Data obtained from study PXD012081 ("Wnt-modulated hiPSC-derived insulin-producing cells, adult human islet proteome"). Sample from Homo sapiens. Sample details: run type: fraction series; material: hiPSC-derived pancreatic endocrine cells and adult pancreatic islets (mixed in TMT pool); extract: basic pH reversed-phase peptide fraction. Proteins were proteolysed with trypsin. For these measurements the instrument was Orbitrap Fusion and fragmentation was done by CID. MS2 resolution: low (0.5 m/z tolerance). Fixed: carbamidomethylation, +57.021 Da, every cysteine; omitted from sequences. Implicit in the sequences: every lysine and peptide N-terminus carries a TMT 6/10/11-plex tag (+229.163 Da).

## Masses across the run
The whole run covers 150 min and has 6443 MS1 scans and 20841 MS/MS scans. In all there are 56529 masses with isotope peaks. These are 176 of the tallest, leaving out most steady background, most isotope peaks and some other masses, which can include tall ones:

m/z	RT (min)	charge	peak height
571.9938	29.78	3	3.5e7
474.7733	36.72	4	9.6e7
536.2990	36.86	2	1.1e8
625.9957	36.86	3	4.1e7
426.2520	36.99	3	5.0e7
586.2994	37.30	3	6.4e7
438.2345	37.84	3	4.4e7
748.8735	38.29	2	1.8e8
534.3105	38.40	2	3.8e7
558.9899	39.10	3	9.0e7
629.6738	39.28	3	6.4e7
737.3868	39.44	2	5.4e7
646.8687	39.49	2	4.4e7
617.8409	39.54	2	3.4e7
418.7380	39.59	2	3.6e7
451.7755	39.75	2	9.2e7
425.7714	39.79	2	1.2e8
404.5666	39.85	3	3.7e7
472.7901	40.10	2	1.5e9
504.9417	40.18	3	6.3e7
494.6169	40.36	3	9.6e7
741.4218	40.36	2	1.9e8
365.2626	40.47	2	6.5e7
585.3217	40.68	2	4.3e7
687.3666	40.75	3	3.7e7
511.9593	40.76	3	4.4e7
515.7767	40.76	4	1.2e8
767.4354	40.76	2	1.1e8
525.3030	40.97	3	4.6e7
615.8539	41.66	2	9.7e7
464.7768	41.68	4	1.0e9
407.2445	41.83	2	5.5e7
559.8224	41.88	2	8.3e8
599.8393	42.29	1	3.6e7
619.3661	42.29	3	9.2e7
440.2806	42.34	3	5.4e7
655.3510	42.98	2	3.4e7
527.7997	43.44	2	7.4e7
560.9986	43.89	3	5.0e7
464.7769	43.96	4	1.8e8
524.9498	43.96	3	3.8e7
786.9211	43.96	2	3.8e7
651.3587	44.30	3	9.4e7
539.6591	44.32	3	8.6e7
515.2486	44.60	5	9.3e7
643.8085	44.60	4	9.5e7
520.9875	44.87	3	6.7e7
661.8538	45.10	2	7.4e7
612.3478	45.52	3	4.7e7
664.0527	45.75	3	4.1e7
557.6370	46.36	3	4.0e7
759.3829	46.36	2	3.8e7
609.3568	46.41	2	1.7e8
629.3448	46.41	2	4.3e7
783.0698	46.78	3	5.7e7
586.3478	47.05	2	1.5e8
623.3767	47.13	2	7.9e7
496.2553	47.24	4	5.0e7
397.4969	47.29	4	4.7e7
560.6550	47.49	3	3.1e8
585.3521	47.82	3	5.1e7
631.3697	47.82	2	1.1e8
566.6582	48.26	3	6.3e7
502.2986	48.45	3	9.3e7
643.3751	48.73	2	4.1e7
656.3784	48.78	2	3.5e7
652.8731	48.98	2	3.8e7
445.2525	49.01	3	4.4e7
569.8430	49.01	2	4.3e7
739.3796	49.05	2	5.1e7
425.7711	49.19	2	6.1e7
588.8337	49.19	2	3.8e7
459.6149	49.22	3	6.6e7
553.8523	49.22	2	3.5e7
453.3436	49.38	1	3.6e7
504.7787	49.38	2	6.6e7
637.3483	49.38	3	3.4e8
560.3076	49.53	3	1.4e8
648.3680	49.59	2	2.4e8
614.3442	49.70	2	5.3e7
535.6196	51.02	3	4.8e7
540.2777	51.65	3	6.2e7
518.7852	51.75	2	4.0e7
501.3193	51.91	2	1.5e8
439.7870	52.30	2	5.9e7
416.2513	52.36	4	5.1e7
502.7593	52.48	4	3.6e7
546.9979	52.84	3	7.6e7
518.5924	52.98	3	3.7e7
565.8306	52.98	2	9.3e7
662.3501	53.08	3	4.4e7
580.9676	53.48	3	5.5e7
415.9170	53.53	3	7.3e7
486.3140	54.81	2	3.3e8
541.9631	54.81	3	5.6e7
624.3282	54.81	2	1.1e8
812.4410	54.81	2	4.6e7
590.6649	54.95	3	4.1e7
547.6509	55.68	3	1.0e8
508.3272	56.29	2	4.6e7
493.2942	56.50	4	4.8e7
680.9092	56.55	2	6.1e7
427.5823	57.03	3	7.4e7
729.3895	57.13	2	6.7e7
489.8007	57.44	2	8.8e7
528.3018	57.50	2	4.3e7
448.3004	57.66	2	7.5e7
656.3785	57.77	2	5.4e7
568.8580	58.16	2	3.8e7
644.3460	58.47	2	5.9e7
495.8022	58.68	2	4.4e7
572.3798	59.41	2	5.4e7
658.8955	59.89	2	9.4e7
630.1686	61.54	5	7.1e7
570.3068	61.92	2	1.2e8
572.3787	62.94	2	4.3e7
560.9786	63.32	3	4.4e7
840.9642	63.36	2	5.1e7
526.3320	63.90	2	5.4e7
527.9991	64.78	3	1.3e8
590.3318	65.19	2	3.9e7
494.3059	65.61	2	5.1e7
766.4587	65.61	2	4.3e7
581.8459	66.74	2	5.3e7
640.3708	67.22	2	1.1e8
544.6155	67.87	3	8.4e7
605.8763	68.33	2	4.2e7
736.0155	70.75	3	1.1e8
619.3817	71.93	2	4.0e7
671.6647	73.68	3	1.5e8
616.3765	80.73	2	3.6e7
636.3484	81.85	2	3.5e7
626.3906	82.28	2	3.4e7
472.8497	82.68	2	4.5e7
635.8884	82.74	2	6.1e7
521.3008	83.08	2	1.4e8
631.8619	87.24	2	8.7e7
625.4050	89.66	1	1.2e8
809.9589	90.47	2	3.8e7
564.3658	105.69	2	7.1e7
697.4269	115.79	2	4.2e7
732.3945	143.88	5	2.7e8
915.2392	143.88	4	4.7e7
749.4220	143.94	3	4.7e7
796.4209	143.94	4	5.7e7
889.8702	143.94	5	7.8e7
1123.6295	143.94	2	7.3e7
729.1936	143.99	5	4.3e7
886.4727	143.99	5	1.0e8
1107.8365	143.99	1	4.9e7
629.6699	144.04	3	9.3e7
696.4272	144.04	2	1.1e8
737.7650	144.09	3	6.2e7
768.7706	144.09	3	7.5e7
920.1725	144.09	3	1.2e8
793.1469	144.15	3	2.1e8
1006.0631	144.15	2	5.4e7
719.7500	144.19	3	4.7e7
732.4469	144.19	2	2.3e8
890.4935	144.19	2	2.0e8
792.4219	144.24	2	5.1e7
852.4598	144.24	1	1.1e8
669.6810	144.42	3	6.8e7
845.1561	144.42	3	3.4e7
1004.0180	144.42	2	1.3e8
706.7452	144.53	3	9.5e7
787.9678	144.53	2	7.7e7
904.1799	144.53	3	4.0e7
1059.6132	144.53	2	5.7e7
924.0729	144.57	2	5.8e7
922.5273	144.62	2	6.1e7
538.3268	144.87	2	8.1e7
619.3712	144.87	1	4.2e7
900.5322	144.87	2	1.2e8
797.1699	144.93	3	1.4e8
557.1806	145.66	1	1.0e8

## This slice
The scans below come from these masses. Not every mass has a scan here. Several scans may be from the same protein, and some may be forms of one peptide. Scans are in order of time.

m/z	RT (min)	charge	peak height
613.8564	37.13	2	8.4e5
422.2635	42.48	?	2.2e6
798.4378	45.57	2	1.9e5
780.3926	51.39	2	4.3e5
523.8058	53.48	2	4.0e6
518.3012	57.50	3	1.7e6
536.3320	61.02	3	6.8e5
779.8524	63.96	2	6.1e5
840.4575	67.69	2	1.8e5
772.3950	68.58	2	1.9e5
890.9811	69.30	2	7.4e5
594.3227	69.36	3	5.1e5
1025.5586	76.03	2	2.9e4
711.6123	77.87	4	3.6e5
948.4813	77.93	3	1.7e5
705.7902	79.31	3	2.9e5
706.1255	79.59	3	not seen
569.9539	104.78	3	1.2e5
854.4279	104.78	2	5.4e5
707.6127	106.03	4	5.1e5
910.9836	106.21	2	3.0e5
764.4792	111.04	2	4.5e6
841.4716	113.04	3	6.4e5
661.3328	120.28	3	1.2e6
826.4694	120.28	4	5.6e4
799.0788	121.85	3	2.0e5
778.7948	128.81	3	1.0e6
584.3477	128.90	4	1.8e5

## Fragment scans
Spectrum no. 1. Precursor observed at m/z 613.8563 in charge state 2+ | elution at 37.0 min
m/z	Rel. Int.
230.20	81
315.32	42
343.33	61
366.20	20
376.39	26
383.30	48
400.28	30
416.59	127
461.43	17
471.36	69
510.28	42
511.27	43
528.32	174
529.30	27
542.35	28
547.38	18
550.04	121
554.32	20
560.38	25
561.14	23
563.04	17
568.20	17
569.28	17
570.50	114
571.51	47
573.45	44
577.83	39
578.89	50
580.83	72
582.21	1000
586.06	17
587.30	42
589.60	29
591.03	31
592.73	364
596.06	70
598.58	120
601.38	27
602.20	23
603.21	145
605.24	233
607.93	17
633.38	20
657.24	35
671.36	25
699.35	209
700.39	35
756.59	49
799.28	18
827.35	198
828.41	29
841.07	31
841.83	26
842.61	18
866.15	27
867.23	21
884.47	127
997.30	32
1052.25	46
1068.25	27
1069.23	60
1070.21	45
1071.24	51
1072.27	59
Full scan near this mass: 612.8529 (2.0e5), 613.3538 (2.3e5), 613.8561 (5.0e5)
Possible sequences:
1. IQVEQPQR: very high
Identified fragments:
mz,ion
315.32,a1
343.33,b1
383.30,y3-NH3
400.28,y3
471.36,b2
511.27,y4-NH3
528.32,y4
529.30,y4 13C
542.35,a3
570.50,b3
571.51,b3 13C
657.24,y5
699.35,b4
700.39,b4 13C
827.35,b5
828.41,b5 13C
884.47,y7

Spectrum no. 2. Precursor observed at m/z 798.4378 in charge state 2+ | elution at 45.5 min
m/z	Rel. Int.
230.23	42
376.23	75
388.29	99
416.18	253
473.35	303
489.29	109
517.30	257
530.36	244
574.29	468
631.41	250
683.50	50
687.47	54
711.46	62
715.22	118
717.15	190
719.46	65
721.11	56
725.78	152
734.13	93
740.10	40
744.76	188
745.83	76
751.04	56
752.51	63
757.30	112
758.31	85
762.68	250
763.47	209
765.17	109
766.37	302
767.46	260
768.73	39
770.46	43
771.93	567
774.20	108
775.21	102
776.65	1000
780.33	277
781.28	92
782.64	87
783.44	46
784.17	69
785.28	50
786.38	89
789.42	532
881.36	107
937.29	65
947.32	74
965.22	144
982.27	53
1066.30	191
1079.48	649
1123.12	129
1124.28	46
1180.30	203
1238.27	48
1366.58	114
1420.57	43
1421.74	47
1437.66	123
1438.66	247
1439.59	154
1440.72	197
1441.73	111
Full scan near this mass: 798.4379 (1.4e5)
Possible sequences:
1. GETPTSYTGPK: very high
Identified fragments:
mz,ion
376.23,y1
388.29,a2
416.18,b2
473.35,y2
489.29,a3
517.30,b3
530.36,y3
631.41,y4
715.22,b5
784.17,b6-H2O
789.42,parent-H2O^2+
881.36,y6
937.29,a7
947.32,b7-H2O
965.22,b7
982.27,y7
1066.30,b8
1079.48,y8

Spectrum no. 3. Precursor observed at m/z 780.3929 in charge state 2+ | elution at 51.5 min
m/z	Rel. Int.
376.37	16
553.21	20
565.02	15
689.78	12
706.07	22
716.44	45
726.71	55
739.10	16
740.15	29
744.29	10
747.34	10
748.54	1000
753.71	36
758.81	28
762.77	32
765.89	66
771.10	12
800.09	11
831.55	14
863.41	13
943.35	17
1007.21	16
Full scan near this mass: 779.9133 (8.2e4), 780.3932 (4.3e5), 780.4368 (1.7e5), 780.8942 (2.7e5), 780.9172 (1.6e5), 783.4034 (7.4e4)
Possible sequences:
1. YCPM(+15.99)CNIK: high
Identified fragments:
mz,ion
553.21,b2

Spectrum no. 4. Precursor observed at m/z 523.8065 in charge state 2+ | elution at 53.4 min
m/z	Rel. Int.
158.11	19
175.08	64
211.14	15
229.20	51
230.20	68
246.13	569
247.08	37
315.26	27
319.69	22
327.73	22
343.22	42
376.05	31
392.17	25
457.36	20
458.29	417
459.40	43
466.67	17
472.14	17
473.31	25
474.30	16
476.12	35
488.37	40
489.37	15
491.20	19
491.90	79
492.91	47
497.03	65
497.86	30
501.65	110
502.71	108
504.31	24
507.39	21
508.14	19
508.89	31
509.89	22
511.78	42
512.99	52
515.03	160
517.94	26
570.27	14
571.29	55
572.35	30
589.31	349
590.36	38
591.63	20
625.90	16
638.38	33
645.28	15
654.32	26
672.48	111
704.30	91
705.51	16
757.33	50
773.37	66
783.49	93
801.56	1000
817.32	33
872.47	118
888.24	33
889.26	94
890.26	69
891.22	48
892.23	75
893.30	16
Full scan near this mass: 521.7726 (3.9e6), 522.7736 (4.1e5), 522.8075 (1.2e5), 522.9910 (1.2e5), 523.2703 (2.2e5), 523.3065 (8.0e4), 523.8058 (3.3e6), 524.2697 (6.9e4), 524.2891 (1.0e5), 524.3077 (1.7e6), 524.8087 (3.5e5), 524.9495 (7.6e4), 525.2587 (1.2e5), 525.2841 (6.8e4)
Possible sequences:
1. IDLTEAR: low
2. LDLTEAR: low
I/L variants: identical fragment masses.
Identified fragments, assuming the first:
mz,ion
175.08,y1
229.20,y2-NH3
246.13,y2
315.26,a1
343.22,b1
458.29,b2
459.40,b2 13C
515.03,parent-H2O^2+
589.31,y5
590.36,y5 13C
654.32,b4-H2O
672.48,b4
704.30,y6
783.49,b5-H2O
801.56,b5
872.47,b6

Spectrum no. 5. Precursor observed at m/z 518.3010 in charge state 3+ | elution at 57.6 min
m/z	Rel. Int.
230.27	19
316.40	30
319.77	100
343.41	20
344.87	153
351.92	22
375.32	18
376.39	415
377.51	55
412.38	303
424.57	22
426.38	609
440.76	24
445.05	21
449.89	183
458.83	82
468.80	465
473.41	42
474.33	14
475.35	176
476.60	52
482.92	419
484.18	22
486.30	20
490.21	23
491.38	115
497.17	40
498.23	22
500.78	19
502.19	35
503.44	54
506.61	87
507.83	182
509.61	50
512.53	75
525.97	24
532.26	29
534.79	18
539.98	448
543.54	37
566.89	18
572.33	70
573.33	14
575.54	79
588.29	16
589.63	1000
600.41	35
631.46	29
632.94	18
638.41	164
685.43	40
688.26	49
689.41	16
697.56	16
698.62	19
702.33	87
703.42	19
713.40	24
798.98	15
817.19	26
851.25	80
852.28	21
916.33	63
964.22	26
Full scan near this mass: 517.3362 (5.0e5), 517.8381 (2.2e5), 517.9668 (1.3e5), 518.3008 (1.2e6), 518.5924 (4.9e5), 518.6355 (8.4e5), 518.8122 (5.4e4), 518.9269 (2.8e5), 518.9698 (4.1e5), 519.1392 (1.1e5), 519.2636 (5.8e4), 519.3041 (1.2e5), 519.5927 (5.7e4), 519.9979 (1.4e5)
Possible sequences:
1. THYGYINVK: very high
Identified fragments:
mz,ion
344.87,b4^2+
351.92,y4^2+
376.39,y1
377.51,y1 13C
426.38,b5^2+
475.35,y2
482.92,b6^2+
539.98,b7^2+
543.54,y7^2+
572.33,y3-NH3
573.33,y3-NH3 13C
589.63,b8^2+ or y3
631.46,b3
688.26,b4
689.41,b4 13C
702.33,y4
703.42,y4 13C
851.25,b5
852.28,b5 13C

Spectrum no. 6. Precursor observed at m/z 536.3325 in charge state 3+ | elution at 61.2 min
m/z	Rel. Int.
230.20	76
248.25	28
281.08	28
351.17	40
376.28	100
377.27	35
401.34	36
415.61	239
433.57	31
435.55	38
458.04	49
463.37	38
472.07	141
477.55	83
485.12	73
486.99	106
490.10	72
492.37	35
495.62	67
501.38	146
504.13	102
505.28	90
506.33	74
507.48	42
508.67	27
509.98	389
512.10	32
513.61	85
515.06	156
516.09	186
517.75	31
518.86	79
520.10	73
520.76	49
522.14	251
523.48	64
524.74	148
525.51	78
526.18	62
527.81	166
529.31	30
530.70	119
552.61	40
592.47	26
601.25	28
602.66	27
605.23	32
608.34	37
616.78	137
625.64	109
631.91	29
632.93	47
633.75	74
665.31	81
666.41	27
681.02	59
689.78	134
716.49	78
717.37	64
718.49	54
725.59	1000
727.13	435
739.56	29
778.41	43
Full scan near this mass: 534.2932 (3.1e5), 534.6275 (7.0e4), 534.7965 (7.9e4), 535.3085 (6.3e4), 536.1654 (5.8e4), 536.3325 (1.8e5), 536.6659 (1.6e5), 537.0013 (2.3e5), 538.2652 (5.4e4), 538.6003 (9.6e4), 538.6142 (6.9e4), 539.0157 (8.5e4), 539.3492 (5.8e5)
Possible sequences:
1. LKEICEK: high
Identified fragments:
mz,ion
376.28,y1
377.27,y1 13C
415.61,b3^2+
472.07,b4^2+
616.78,b6^2+
665.31,y3
666.41,y3 13C
778.41,y4

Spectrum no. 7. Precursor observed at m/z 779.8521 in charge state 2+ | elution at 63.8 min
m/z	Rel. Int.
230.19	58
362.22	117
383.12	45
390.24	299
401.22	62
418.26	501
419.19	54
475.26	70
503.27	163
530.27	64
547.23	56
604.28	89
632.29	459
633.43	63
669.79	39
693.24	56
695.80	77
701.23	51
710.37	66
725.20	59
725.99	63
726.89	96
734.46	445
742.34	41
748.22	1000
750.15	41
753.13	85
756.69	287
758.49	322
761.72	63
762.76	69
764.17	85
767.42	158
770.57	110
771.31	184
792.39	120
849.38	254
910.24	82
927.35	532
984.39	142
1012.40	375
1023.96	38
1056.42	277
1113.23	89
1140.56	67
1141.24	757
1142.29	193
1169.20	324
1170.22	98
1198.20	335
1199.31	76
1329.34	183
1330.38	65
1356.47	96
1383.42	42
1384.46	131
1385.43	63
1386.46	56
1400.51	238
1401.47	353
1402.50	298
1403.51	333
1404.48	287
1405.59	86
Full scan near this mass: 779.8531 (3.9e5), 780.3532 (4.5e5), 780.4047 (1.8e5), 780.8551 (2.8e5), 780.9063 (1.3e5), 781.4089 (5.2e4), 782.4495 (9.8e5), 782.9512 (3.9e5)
Possible sequences:
1. CLECGYEGWR: very high
Identified fragments:
mz,ion
362.22,a1
390.24,b1
401.22,y3-NH3
418.26,y3
419.19,y3 13C
475.26,a2
503.27,b2
530.27,y4-NH3
547.23,y4
604.28,a3
632.29,b3
633.43,b3 13C
693.24,y5-NH3
710.37,y5
767.42,y6
792.39,b4
849.38,b5
910.24,y7-NH3
927.35,y7
984.39,a6
1012.40,b6
1056.42,y8
1384.46,b9
1385.43,b9 13C

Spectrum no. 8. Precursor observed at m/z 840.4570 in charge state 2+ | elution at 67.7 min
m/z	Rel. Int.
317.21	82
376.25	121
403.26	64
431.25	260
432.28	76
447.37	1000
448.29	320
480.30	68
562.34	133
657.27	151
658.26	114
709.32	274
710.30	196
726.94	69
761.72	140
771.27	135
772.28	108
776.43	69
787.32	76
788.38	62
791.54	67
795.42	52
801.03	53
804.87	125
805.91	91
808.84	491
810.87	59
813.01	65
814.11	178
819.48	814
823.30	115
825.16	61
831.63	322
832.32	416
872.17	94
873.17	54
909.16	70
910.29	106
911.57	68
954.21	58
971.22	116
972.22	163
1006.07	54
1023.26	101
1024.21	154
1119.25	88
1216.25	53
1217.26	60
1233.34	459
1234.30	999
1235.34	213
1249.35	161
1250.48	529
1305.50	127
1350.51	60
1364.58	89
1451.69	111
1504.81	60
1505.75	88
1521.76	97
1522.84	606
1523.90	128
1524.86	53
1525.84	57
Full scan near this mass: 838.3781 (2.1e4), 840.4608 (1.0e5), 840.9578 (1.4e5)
Possible sequences:
1. SNPENTVFDAK: very high
Identified fragments:
mz,ion
317.21,b1
376.25,y1
403.26,a2
431.25,b2
432.28,b2 13C
447.37,y2
448.29,y2 13C
562.34,y3
657.27,b4
709.32,y4
771.27,b5
791.54,y5-NH3
831.63,parent-H2O^2+
832.32,parent-NH3^2+
872.17,b6
873.17,b6 13C
954.21,b7-NH3
971.22,b7
1023.26,y7
1233.34,b9
1249.35,y9

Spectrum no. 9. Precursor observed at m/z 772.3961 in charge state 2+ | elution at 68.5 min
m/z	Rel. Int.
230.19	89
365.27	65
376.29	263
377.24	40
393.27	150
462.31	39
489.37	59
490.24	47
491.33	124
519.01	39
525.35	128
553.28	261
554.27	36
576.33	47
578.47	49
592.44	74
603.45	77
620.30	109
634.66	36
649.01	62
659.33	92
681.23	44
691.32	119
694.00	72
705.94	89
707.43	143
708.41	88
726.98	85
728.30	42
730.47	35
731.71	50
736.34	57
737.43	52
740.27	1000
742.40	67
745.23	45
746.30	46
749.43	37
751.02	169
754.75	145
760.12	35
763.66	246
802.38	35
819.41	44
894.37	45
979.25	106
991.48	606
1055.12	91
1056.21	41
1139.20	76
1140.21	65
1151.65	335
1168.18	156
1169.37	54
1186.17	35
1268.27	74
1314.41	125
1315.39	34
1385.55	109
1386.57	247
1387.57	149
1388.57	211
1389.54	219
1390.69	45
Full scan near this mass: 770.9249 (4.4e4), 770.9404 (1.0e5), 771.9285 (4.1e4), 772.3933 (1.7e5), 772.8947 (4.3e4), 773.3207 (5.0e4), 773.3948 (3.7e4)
Possible sequences:
1. YCPMCNIK: very high
Identified fragments:
mz,ion
365.27,a1
376.29,y1
377.24,y1 13C
393.27,b1
489.37,y2
525.35,a2
553.28,b2
554.27,b2 13C
576.33,y7^2+
603.45,y3
746.30,y4-NH3
894.37,y5
991.48,y6
1151.65,y7

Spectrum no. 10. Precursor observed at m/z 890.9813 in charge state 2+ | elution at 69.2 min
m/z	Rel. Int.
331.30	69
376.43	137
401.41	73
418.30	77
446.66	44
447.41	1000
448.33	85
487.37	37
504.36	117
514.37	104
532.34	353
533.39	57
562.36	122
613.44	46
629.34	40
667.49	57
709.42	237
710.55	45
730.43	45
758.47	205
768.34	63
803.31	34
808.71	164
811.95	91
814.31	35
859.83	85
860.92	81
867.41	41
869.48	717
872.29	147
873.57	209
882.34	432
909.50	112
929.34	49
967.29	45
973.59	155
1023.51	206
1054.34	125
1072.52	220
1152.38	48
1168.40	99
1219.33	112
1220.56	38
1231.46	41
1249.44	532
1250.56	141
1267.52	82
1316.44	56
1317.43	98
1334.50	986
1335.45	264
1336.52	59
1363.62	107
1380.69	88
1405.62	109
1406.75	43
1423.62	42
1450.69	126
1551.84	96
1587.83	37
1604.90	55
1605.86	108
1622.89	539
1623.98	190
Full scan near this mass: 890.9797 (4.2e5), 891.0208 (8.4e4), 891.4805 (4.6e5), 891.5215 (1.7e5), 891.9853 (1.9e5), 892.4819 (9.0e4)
Relative to scan 8, the neutral mass is about 101.05 Da heavier. Shared peaks include scan 8's y1, y2, y3, y4, y7 and y9. Moved by the same mass: scan 8's b1 to 418.30 (b2 here), b2 to 532.34 (b3 here), b4 to 758.47 (b5 here), b5 to 872.29 (b6 here), b6 to 973.59 (b7 here).
Possible sequences:
1. TSNPENTVFDAK: very high
Identified fragments:
mz,ion
331.30,b1
376.43,y1
418.30,b2
447.41,y2
448.33,y2 13C
504.36,a3
514.37,b3-H2O
532.34,b3
533.39,b3 13C
562.36,y3
629.34,b4
709.42,y4
710.55,y4 13C
730.43,a5
758.47,b5
808.71,y5
872.29,b6
882.34,parent-H2O^2+
909.50,y6
973.59,b7
1023.51,y7
1072.52,b8
1249.44,y9
1250.56,y9 13C
1316.44,b10-H2O
1334.50,b10
1335.45,b10 13C
1363.62,y10
1405.62,b11
1406.75,b11 13C
1450.69,y11

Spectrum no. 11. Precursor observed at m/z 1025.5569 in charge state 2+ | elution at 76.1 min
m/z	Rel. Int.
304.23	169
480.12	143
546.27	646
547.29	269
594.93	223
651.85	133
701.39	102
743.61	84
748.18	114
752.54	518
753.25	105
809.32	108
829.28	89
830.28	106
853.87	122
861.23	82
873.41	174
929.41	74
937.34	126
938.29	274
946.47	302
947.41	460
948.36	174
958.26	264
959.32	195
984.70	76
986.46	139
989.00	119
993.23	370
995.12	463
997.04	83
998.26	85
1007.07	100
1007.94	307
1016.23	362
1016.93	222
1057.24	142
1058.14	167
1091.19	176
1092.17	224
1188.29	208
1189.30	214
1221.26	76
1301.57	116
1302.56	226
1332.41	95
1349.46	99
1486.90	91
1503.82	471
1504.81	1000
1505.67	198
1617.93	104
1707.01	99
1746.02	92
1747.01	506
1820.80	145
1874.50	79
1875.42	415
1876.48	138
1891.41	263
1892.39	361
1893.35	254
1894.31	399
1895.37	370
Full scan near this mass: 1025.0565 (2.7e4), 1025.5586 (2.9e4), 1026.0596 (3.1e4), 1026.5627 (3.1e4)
Possible sequences:
1. NKQEVMISDLEER isolated at M+1: very high
Identified fragments:
mz,ion
304.23,y2
546.27,y4
547.29,y4 13C
594.93,b6^2+
701.39,b2
748.18,y6
752.54,b9^2+
829.28,b3
861.23,y7
938.29,b12^2+
1016.23,parent-H2O^2+
1301.57,b7
1486.90,b9-NH3
1503.82,b9
1746.02,b11

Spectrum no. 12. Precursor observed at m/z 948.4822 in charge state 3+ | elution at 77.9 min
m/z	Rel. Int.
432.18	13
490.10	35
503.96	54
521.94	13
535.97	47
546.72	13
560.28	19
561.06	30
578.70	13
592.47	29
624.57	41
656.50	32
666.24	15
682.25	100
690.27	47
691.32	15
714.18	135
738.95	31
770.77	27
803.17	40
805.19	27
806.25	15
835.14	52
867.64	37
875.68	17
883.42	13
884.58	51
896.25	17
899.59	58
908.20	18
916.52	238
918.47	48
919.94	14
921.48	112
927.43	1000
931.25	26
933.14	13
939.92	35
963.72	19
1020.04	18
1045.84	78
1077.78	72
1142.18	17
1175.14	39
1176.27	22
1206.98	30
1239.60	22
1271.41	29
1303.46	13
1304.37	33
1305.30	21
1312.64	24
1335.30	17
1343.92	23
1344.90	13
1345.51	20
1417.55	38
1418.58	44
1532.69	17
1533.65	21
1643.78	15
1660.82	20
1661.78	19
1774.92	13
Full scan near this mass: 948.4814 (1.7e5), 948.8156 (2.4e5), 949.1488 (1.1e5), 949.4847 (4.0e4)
Possible sequences:
1. KM(+15.99)QAHIQDLEEQLDEEEGAR: very high
Identified fragments:
mz,ion
535.97,b5^2+
561.06,y5
592.47,b6^2+
656.50,b7^2+
690.27,y6
691.32,y6 13C
714.18,b8^2+
805.19,y7
806.25,y7 13C
835.14,b10^2+
899.59,b11^2+
916.52,b4-NH3
918.47,y8
1077.78,b14^2+
1304.37,y11
1305.30,y11 13C
1417.55,y12
1660.82,y14
1661.78,y14 13C

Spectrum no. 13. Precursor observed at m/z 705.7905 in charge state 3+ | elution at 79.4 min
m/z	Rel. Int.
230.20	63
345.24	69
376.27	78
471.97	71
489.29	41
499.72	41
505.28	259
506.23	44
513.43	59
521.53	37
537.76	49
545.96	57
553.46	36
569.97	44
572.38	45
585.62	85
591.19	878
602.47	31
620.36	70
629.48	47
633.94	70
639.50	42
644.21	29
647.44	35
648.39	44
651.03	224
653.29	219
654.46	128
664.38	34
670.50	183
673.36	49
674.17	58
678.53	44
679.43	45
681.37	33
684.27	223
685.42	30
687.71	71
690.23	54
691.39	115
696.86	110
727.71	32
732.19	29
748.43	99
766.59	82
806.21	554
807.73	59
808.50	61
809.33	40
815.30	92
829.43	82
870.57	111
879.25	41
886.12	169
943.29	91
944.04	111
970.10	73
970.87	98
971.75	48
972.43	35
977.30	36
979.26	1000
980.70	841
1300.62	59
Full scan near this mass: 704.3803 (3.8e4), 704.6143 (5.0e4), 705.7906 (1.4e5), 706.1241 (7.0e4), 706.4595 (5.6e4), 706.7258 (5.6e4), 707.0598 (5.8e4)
Possible sequences:
1. DIKPIIKDEK: very high
Identified fragments:
mz,ion
345.24,b1
376.27,y1
489.29,y4^2+
505.28,y2
506.23,y2 13C
513.43,b5^2+
545.96,y5^2+
569.97,b6^2+
591.19,y9^3+
620.36,y3
651.03,y7^2+
748.43,b7^2+
806.21,b8^2+
815.30,b3
829.43,y8^2+
870.57,b9^2+
886.12,y9^2+

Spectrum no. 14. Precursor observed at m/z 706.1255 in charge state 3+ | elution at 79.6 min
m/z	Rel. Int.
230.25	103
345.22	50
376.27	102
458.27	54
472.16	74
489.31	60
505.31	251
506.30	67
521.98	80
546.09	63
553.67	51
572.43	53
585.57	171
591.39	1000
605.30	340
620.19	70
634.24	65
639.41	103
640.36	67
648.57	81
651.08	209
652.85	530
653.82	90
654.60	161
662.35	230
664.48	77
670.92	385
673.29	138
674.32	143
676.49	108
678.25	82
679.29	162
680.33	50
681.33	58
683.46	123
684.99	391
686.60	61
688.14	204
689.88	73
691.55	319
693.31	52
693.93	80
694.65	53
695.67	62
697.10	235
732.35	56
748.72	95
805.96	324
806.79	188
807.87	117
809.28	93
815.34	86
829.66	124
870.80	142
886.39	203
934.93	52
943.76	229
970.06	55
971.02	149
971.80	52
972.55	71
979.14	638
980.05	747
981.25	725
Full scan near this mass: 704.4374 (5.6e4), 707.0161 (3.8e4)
Possible sequences:
1. DIKPIIKDEK isolated at M+1: high
Identified fragments:
mz,ion
345.22,b1
376.27,y1
458.27,b2
489.31,y4^2+
505.31,y2
506.30,y2 13C
546.09,y5^2+
591.39,y9^3+
620.19,y3
651.08,y7^2+
748.72,b7^2+
805.96,b8^2+
815.34,b3
829.66,y8^2+
870.80,b9^2+
886.39,y9^2+

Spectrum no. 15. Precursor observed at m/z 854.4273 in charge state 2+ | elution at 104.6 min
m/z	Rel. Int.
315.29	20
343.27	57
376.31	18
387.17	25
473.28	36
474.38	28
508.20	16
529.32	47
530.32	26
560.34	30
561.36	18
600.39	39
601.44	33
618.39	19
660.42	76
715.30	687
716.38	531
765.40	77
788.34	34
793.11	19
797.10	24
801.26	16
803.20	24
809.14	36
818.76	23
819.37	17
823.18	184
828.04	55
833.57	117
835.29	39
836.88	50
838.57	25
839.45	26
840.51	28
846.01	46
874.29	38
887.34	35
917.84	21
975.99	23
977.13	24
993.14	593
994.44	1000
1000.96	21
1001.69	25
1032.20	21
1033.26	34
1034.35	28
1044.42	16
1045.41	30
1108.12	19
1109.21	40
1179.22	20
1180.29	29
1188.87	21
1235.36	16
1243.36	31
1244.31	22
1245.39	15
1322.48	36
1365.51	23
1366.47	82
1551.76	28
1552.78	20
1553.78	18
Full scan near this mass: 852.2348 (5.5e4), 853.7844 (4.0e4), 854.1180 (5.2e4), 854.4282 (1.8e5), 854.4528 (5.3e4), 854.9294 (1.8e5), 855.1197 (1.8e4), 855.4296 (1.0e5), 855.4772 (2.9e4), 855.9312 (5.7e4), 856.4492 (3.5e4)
Possible sequences:
1. LWADPGAQACFSR: high
Identified fragments:
mz,ion
315.29,a1
343.27,b1
529.32,b2
600.39,b3
715.30,b4
839.45,y7
1365.51,y12

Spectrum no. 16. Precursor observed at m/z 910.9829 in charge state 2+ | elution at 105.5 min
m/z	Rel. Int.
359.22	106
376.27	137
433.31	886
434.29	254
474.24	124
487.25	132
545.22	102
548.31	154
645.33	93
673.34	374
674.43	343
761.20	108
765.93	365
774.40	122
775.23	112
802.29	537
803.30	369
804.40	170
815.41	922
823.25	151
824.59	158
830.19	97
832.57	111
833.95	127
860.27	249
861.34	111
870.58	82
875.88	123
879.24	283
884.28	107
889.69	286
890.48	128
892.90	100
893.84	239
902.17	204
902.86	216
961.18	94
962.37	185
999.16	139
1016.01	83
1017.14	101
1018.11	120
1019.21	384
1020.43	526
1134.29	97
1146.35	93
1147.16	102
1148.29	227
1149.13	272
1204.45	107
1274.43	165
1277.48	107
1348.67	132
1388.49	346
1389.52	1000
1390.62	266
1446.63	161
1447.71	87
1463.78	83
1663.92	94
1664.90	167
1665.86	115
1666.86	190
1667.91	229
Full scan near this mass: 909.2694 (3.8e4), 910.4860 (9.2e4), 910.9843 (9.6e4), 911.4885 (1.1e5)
Possible sequences:
1. EQWEPVFQN(+0.98)GK: high
Identified fragments:
mz,ion
359.22,b1 or y1-NH3
376.27,y1
433.31,y2
434.29,y2 13C
487.25,b2
548.31,y3
645.33,a3
673.34,b3
774.40,a4
802.29,b4
823.25,y5
902.17,parent-H2O^2+
1019.21,y7
1148.29,y8
1388.49,b9

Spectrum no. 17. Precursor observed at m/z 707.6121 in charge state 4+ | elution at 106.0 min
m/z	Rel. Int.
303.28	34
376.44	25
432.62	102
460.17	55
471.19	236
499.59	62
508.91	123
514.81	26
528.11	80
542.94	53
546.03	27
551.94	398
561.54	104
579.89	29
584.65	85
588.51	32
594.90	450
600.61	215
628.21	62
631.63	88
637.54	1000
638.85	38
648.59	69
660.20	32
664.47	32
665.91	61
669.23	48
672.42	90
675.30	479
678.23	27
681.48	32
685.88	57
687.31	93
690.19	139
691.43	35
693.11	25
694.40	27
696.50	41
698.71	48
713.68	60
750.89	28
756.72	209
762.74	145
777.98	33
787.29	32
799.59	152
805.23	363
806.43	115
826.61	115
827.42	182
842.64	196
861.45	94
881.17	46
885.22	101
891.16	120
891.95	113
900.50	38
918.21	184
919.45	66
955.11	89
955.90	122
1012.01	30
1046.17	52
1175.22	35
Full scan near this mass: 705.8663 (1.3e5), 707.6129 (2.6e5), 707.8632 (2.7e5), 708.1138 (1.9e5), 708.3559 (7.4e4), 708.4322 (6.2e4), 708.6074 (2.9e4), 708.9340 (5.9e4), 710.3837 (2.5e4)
Compared with scan 12, this peptide measures about 16.01 Da lighter. Recurring here: that scan's y6, y7 and y8. Shifted by that mass, divided by the ion's charge: scan 12's b5^2+ to 528.11, b6^2+ to 584.65, b10^2+ to 827.42.
Possible sequences:
1. KMQAHIQDLEEQLDEEEGAR: very high
Identified fragments:
mz,ion
303.28,y3
528.11,b5^2+
551.94,b10^3+
584.65,b6^2+
594.90,b11^3+
637.54,b12^3+ or y16^3+
675.30,b13^3+
690.19,y6
762.74,b9^2+
787.29,y7-H2O
799.59,b16^3+
805.23,y7
827.42,b10^2+
842.64,b17^3+
861.45,b18^3+
885.22,b19^3+
918.21,y8
955.90,y16^2+ or b12^2+
1012.01,b13^2+

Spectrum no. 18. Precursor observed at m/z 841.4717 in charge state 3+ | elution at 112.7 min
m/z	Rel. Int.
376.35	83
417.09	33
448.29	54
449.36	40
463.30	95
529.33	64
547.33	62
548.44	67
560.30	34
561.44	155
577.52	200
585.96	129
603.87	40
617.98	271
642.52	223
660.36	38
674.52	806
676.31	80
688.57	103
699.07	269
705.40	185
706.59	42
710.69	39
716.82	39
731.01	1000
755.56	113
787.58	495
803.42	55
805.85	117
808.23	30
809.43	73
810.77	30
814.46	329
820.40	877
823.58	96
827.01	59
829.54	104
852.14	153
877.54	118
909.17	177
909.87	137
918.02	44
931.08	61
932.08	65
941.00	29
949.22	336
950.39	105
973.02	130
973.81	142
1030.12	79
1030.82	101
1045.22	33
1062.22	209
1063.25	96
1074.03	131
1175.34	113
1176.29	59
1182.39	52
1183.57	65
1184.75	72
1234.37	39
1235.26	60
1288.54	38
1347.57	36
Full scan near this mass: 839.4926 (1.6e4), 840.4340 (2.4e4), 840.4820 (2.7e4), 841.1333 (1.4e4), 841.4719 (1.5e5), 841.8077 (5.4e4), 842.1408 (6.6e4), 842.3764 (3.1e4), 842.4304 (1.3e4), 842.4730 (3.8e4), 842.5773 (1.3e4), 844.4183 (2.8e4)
Possible sequences:
1. KM(+15.99)EEEILLLEDQNSK: very high
Identified fragments:
mz,ion
376.35,y1
463.30,y2
561.44,b5^2+
617.98,b6^2+
674.52,b7^2+
705.40,y4
706.59,y4 13C
731.01,b8^2+
787.58,b9^2+
820.40,y5
852.14,b10^2+
909.87,b11^2+
949.22,y6
950.39,y6 13C
973.81,b12^2+
1030.82,b13^2+
1062.22,y7
1063.25,y7 13C
1074.03,b14^2+
1175.34,y8
1176.29,y8 13C
1234.37,b6
1288.54,y9
1347.57,b7

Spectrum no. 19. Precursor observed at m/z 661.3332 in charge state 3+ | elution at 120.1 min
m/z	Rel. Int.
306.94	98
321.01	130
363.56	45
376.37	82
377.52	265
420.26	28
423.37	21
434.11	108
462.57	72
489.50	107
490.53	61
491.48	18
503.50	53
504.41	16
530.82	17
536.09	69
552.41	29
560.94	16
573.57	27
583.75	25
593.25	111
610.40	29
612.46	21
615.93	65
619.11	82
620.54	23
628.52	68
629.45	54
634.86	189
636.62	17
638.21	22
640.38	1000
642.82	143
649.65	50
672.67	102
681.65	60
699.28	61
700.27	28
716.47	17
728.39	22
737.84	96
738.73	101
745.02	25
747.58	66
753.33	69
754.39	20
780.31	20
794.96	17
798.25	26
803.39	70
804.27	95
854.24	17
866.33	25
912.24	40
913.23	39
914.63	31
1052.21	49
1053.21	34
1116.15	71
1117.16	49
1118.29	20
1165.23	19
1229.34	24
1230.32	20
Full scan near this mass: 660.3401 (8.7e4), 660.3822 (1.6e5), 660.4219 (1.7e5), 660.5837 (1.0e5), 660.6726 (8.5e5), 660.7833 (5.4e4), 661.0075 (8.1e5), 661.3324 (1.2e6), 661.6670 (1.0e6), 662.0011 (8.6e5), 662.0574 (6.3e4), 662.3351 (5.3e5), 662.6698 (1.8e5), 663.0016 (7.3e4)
Possible sequences:
1. LCHLLGM(+15.99)NVM(+15.99)EFTR: very high
Identified fragments:
mz,ion
321.01,b3^2+
377.52,b4^2+
423.37,y3
434.11,b5^2+
552.41,y4
593.25,b8^2+
640.38,b3
642.82,b9^2+
699.28,y5
700.27,y5 13C
753.33,b4
754.39,b4 13C
798.25,y6
866.33,b5
912.24,y7

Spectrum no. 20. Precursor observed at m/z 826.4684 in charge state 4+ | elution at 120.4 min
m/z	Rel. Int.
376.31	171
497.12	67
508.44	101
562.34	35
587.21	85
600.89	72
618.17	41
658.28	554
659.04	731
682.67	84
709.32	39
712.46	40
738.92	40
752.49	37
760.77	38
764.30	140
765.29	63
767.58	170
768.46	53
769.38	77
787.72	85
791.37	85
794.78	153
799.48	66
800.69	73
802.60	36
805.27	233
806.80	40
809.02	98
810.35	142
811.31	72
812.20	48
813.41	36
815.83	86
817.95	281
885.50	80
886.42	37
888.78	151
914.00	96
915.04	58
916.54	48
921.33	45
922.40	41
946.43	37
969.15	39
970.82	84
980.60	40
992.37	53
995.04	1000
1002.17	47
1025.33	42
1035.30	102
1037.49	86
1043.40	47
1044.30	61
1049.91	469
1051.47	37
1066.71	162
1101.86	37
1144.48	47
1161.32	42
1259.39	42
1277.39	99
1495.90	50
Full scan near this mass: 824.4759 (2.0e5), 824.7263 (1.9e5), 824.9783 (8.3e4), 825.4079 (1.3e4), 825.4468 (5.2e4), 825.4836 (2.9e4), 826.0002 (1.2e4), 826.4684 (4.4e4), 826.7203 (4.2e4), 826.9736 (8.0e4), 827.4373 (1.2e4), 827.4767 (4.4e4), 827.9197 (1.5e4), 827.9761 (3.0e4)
Possible sequences:
1. AVKEEGQDPDEIGIELEATSKK: very high
Identified fragments:
mz,ion
376.31,y1
508.44,b5^2+
600.89,b7^2+
658.28,b8^2+
682.67,y8^2+
764.30,b10^2+
767.58,y10^2+
802.60,y3-H2O
885.50,b12^2+
888.78,y12^2+
914.00,b13^2+
970.82,b14^2+
995.04,y14^2+
1035.30,b15^2+

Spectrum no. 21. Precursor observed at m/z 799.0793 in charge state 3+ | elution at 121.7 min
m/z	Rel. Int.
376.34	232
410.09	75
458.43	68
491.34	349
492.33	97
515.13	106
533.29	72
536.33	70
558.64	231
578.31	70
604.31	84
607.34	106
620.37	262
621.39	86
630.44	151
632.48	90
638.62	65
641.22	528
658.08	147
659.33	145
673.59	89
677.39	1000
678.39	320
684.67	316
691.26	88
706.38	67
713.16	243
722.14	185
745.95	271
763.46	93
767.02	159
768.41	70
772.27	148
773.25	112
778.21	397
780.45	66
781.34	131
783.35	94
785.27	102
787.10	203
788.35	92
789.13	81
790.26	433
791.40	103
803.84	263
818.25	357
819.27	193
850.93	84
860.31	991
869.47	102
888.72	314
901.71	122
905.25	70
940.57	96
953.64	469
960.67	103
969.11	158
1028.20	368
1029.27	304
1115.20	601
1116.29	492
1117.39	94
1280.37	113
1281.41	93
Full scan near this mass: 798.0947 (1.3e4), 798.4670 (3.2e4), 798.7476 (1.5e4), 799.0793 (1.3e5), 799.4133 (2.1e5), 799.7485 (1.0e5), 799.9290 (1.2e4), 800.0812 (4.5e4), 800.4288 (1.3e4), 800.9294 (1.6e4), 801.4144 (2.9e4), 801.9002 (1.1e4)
Possible sequences:
1. VQSNCPLSPTEYLGEDK: very high
Identified fragments:
mz,ion
376.34,y1
458.43,b6^2+
491.34,y2
492.33,y2 13C
558.64,b8^2+
620.37,y3
621.39,y3 13C
630.44,a4
641.22,y9^2+
659.33,y4-H2O
677.39,y4
678.39,y4 13C
684.67,y10^2+
713.16,b11-H2O^2+
722.14,b11^2+
780.45,y12-H2O^2+
790.26,y5
791.40,y5 13C
803.84,b12^2+
818.25,b5
819.27,b5 13C
850.93,b13-H2O^2+
860.31,b13^2+
869.47,y13^2+
888.72,b14^2+
953.64,y6

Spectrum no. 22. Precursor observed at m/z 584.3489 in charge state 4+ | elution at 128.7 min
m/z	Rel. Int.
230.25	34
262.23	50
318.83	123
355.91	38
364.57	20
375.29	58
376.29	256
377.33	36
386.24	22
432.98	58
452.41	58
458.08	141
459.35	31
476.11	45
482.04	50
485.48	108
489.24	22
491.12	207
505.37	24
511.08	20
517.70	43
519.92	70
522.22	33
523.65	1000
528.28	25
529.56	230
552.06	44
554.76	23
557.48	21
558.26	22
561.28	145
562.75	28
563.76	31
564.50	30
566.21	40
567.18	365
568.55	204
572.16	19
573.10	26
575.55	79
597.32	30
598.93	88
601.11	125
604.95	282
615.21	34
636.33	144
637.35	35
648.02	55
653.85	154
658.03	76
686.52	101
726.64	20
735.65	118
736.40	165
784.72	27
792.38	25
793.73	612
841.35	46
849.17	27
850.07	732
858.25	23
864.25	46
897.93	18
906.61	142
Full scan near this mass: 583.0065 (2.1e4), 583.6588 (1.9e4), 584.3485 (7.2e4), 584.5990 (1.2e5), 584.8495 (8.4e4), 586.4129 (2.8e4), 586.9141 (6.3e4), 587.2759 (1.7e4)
Possible sequences:
1. AVQSLDKNGVDLLM(+15.99)K: very high
Identified fragments:
mz,ion
318.83,y3^2+
376.29,y1
377.33,y1 13C
523.65,y2
528.28,b3
601.11,b7^2+
636.33,y3
637.35,y3 13C
658.03,b8^2+
686.52,b9^2+
736.40,b10^2+
793.73,b11^2+
850.07,b12^2+
906.61,b13^2+

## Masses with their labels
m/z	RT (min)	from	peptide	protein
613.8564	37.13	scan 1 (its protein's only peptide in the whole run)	IQVEQPQR	PRTG (rests on one peptide)
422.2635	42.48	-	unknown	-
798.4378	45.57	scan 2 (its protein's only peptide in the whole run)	GETPTSYTGPK	MAMDC2 (rests on one peptide)
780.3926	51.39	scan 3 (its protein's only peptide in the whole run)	YCPM(+15.99)CNIK	PCGF1 (rests on one peptide)
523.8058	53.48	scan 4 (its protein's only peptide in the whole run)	IDLTEAR (I or L uncertain)	PHOX2A (or a close relative) (rests on one peptide)
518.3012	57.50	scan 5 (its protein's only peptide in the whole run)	THYGYINVK	ST6GALNAC3 (rests on one peptide)
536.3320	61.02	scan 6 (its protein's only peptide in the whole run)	LKEICEK	PLCB1 (rests on one peptide)
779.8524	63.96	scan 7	CLECGYEGWR	USP47
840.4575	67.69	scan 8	SNPENTVFDAK	HSPA5
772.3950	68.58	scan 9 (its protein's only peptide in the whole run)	YCPMCNIK	PCGF1 (rests on one peptide)
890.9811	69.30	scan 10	TSNPENTVFDAK	HSPA5
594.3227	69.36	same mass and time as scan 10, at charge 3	TSNPENTVFDAK	HSPA5
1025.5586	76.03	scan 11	NKQEVMISDLEER isolated at M+1	MYH10
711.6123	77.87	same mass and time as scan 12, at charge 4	KM(+15.99)QAHIQDLEEQLDEEEGAR	MYH10
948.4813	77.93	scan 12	KM(+15.99)QAHIQDLEEQLDEEEGAR	MYH10
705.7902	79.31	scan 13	DIKPIIKDEK	SAFB2
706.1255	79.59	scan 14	DIKPIIKDEK isolated at M+1	SAFB2
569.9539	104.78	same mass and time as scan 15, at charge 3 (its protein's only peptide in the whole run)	LWADPGAQACFSR	GNAZ (rests on one peptide)
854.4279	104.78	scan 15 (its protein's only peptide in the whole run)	LWADPGAQACFSR	GNAZ (rests on one peptide)
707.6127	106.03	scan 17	KMQAHIQDLEEQLDEEEGAR	MYH10
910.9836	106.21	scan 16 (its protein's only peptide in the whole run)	EQWEPVFQN(+0.98)GK	FRG1 (rests on one peptide)
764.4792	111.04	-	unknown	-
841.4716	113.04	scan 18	KM(+15.99)EEEILLLEDQNSK	MYH10
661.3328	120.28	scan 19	LCHLLGM(+15.99)NVM(+15.99)EFTR	MYH10
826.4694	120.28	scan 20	AVKEEGQDPDEIGIELEATSKK	SAFB2
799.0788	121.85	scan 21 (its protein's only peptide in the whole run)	VQSNCPLSPTEYLGEDK	VWA5A (rests on one peptide)
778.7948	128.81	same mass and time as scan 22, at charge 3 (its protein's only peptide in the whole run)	AVQSLDKNGVDLLM(+15.99)K	ARPC5 (rests on one peptide)
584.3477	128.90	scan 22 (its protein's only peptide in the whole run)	AVQSLDKNGVDLLM(+15.99)K	ARPC5 (rests on one peptide)

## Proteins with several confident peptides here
- Scans 8 and 10: 2 peptides of Endoplasmic reticulum chaperone BiP (HSPA5, P11021). These scans cover residues 85-96 of its 654 residues.
- Scans 11, 12, 17, 18 and 19: 4 peptides of Myosin-10 (MYH10, P35580). These scans cover residues 381-394, 947-966, 982-996 and 1030-1042 of its 1976 residues.
- Scans 13, 14 and 20: 2 peptides of Scaffold attachment factor B2 (SAFB2, Q14151). These scans cover residues 63-84 and 389-398 of its 953 residues.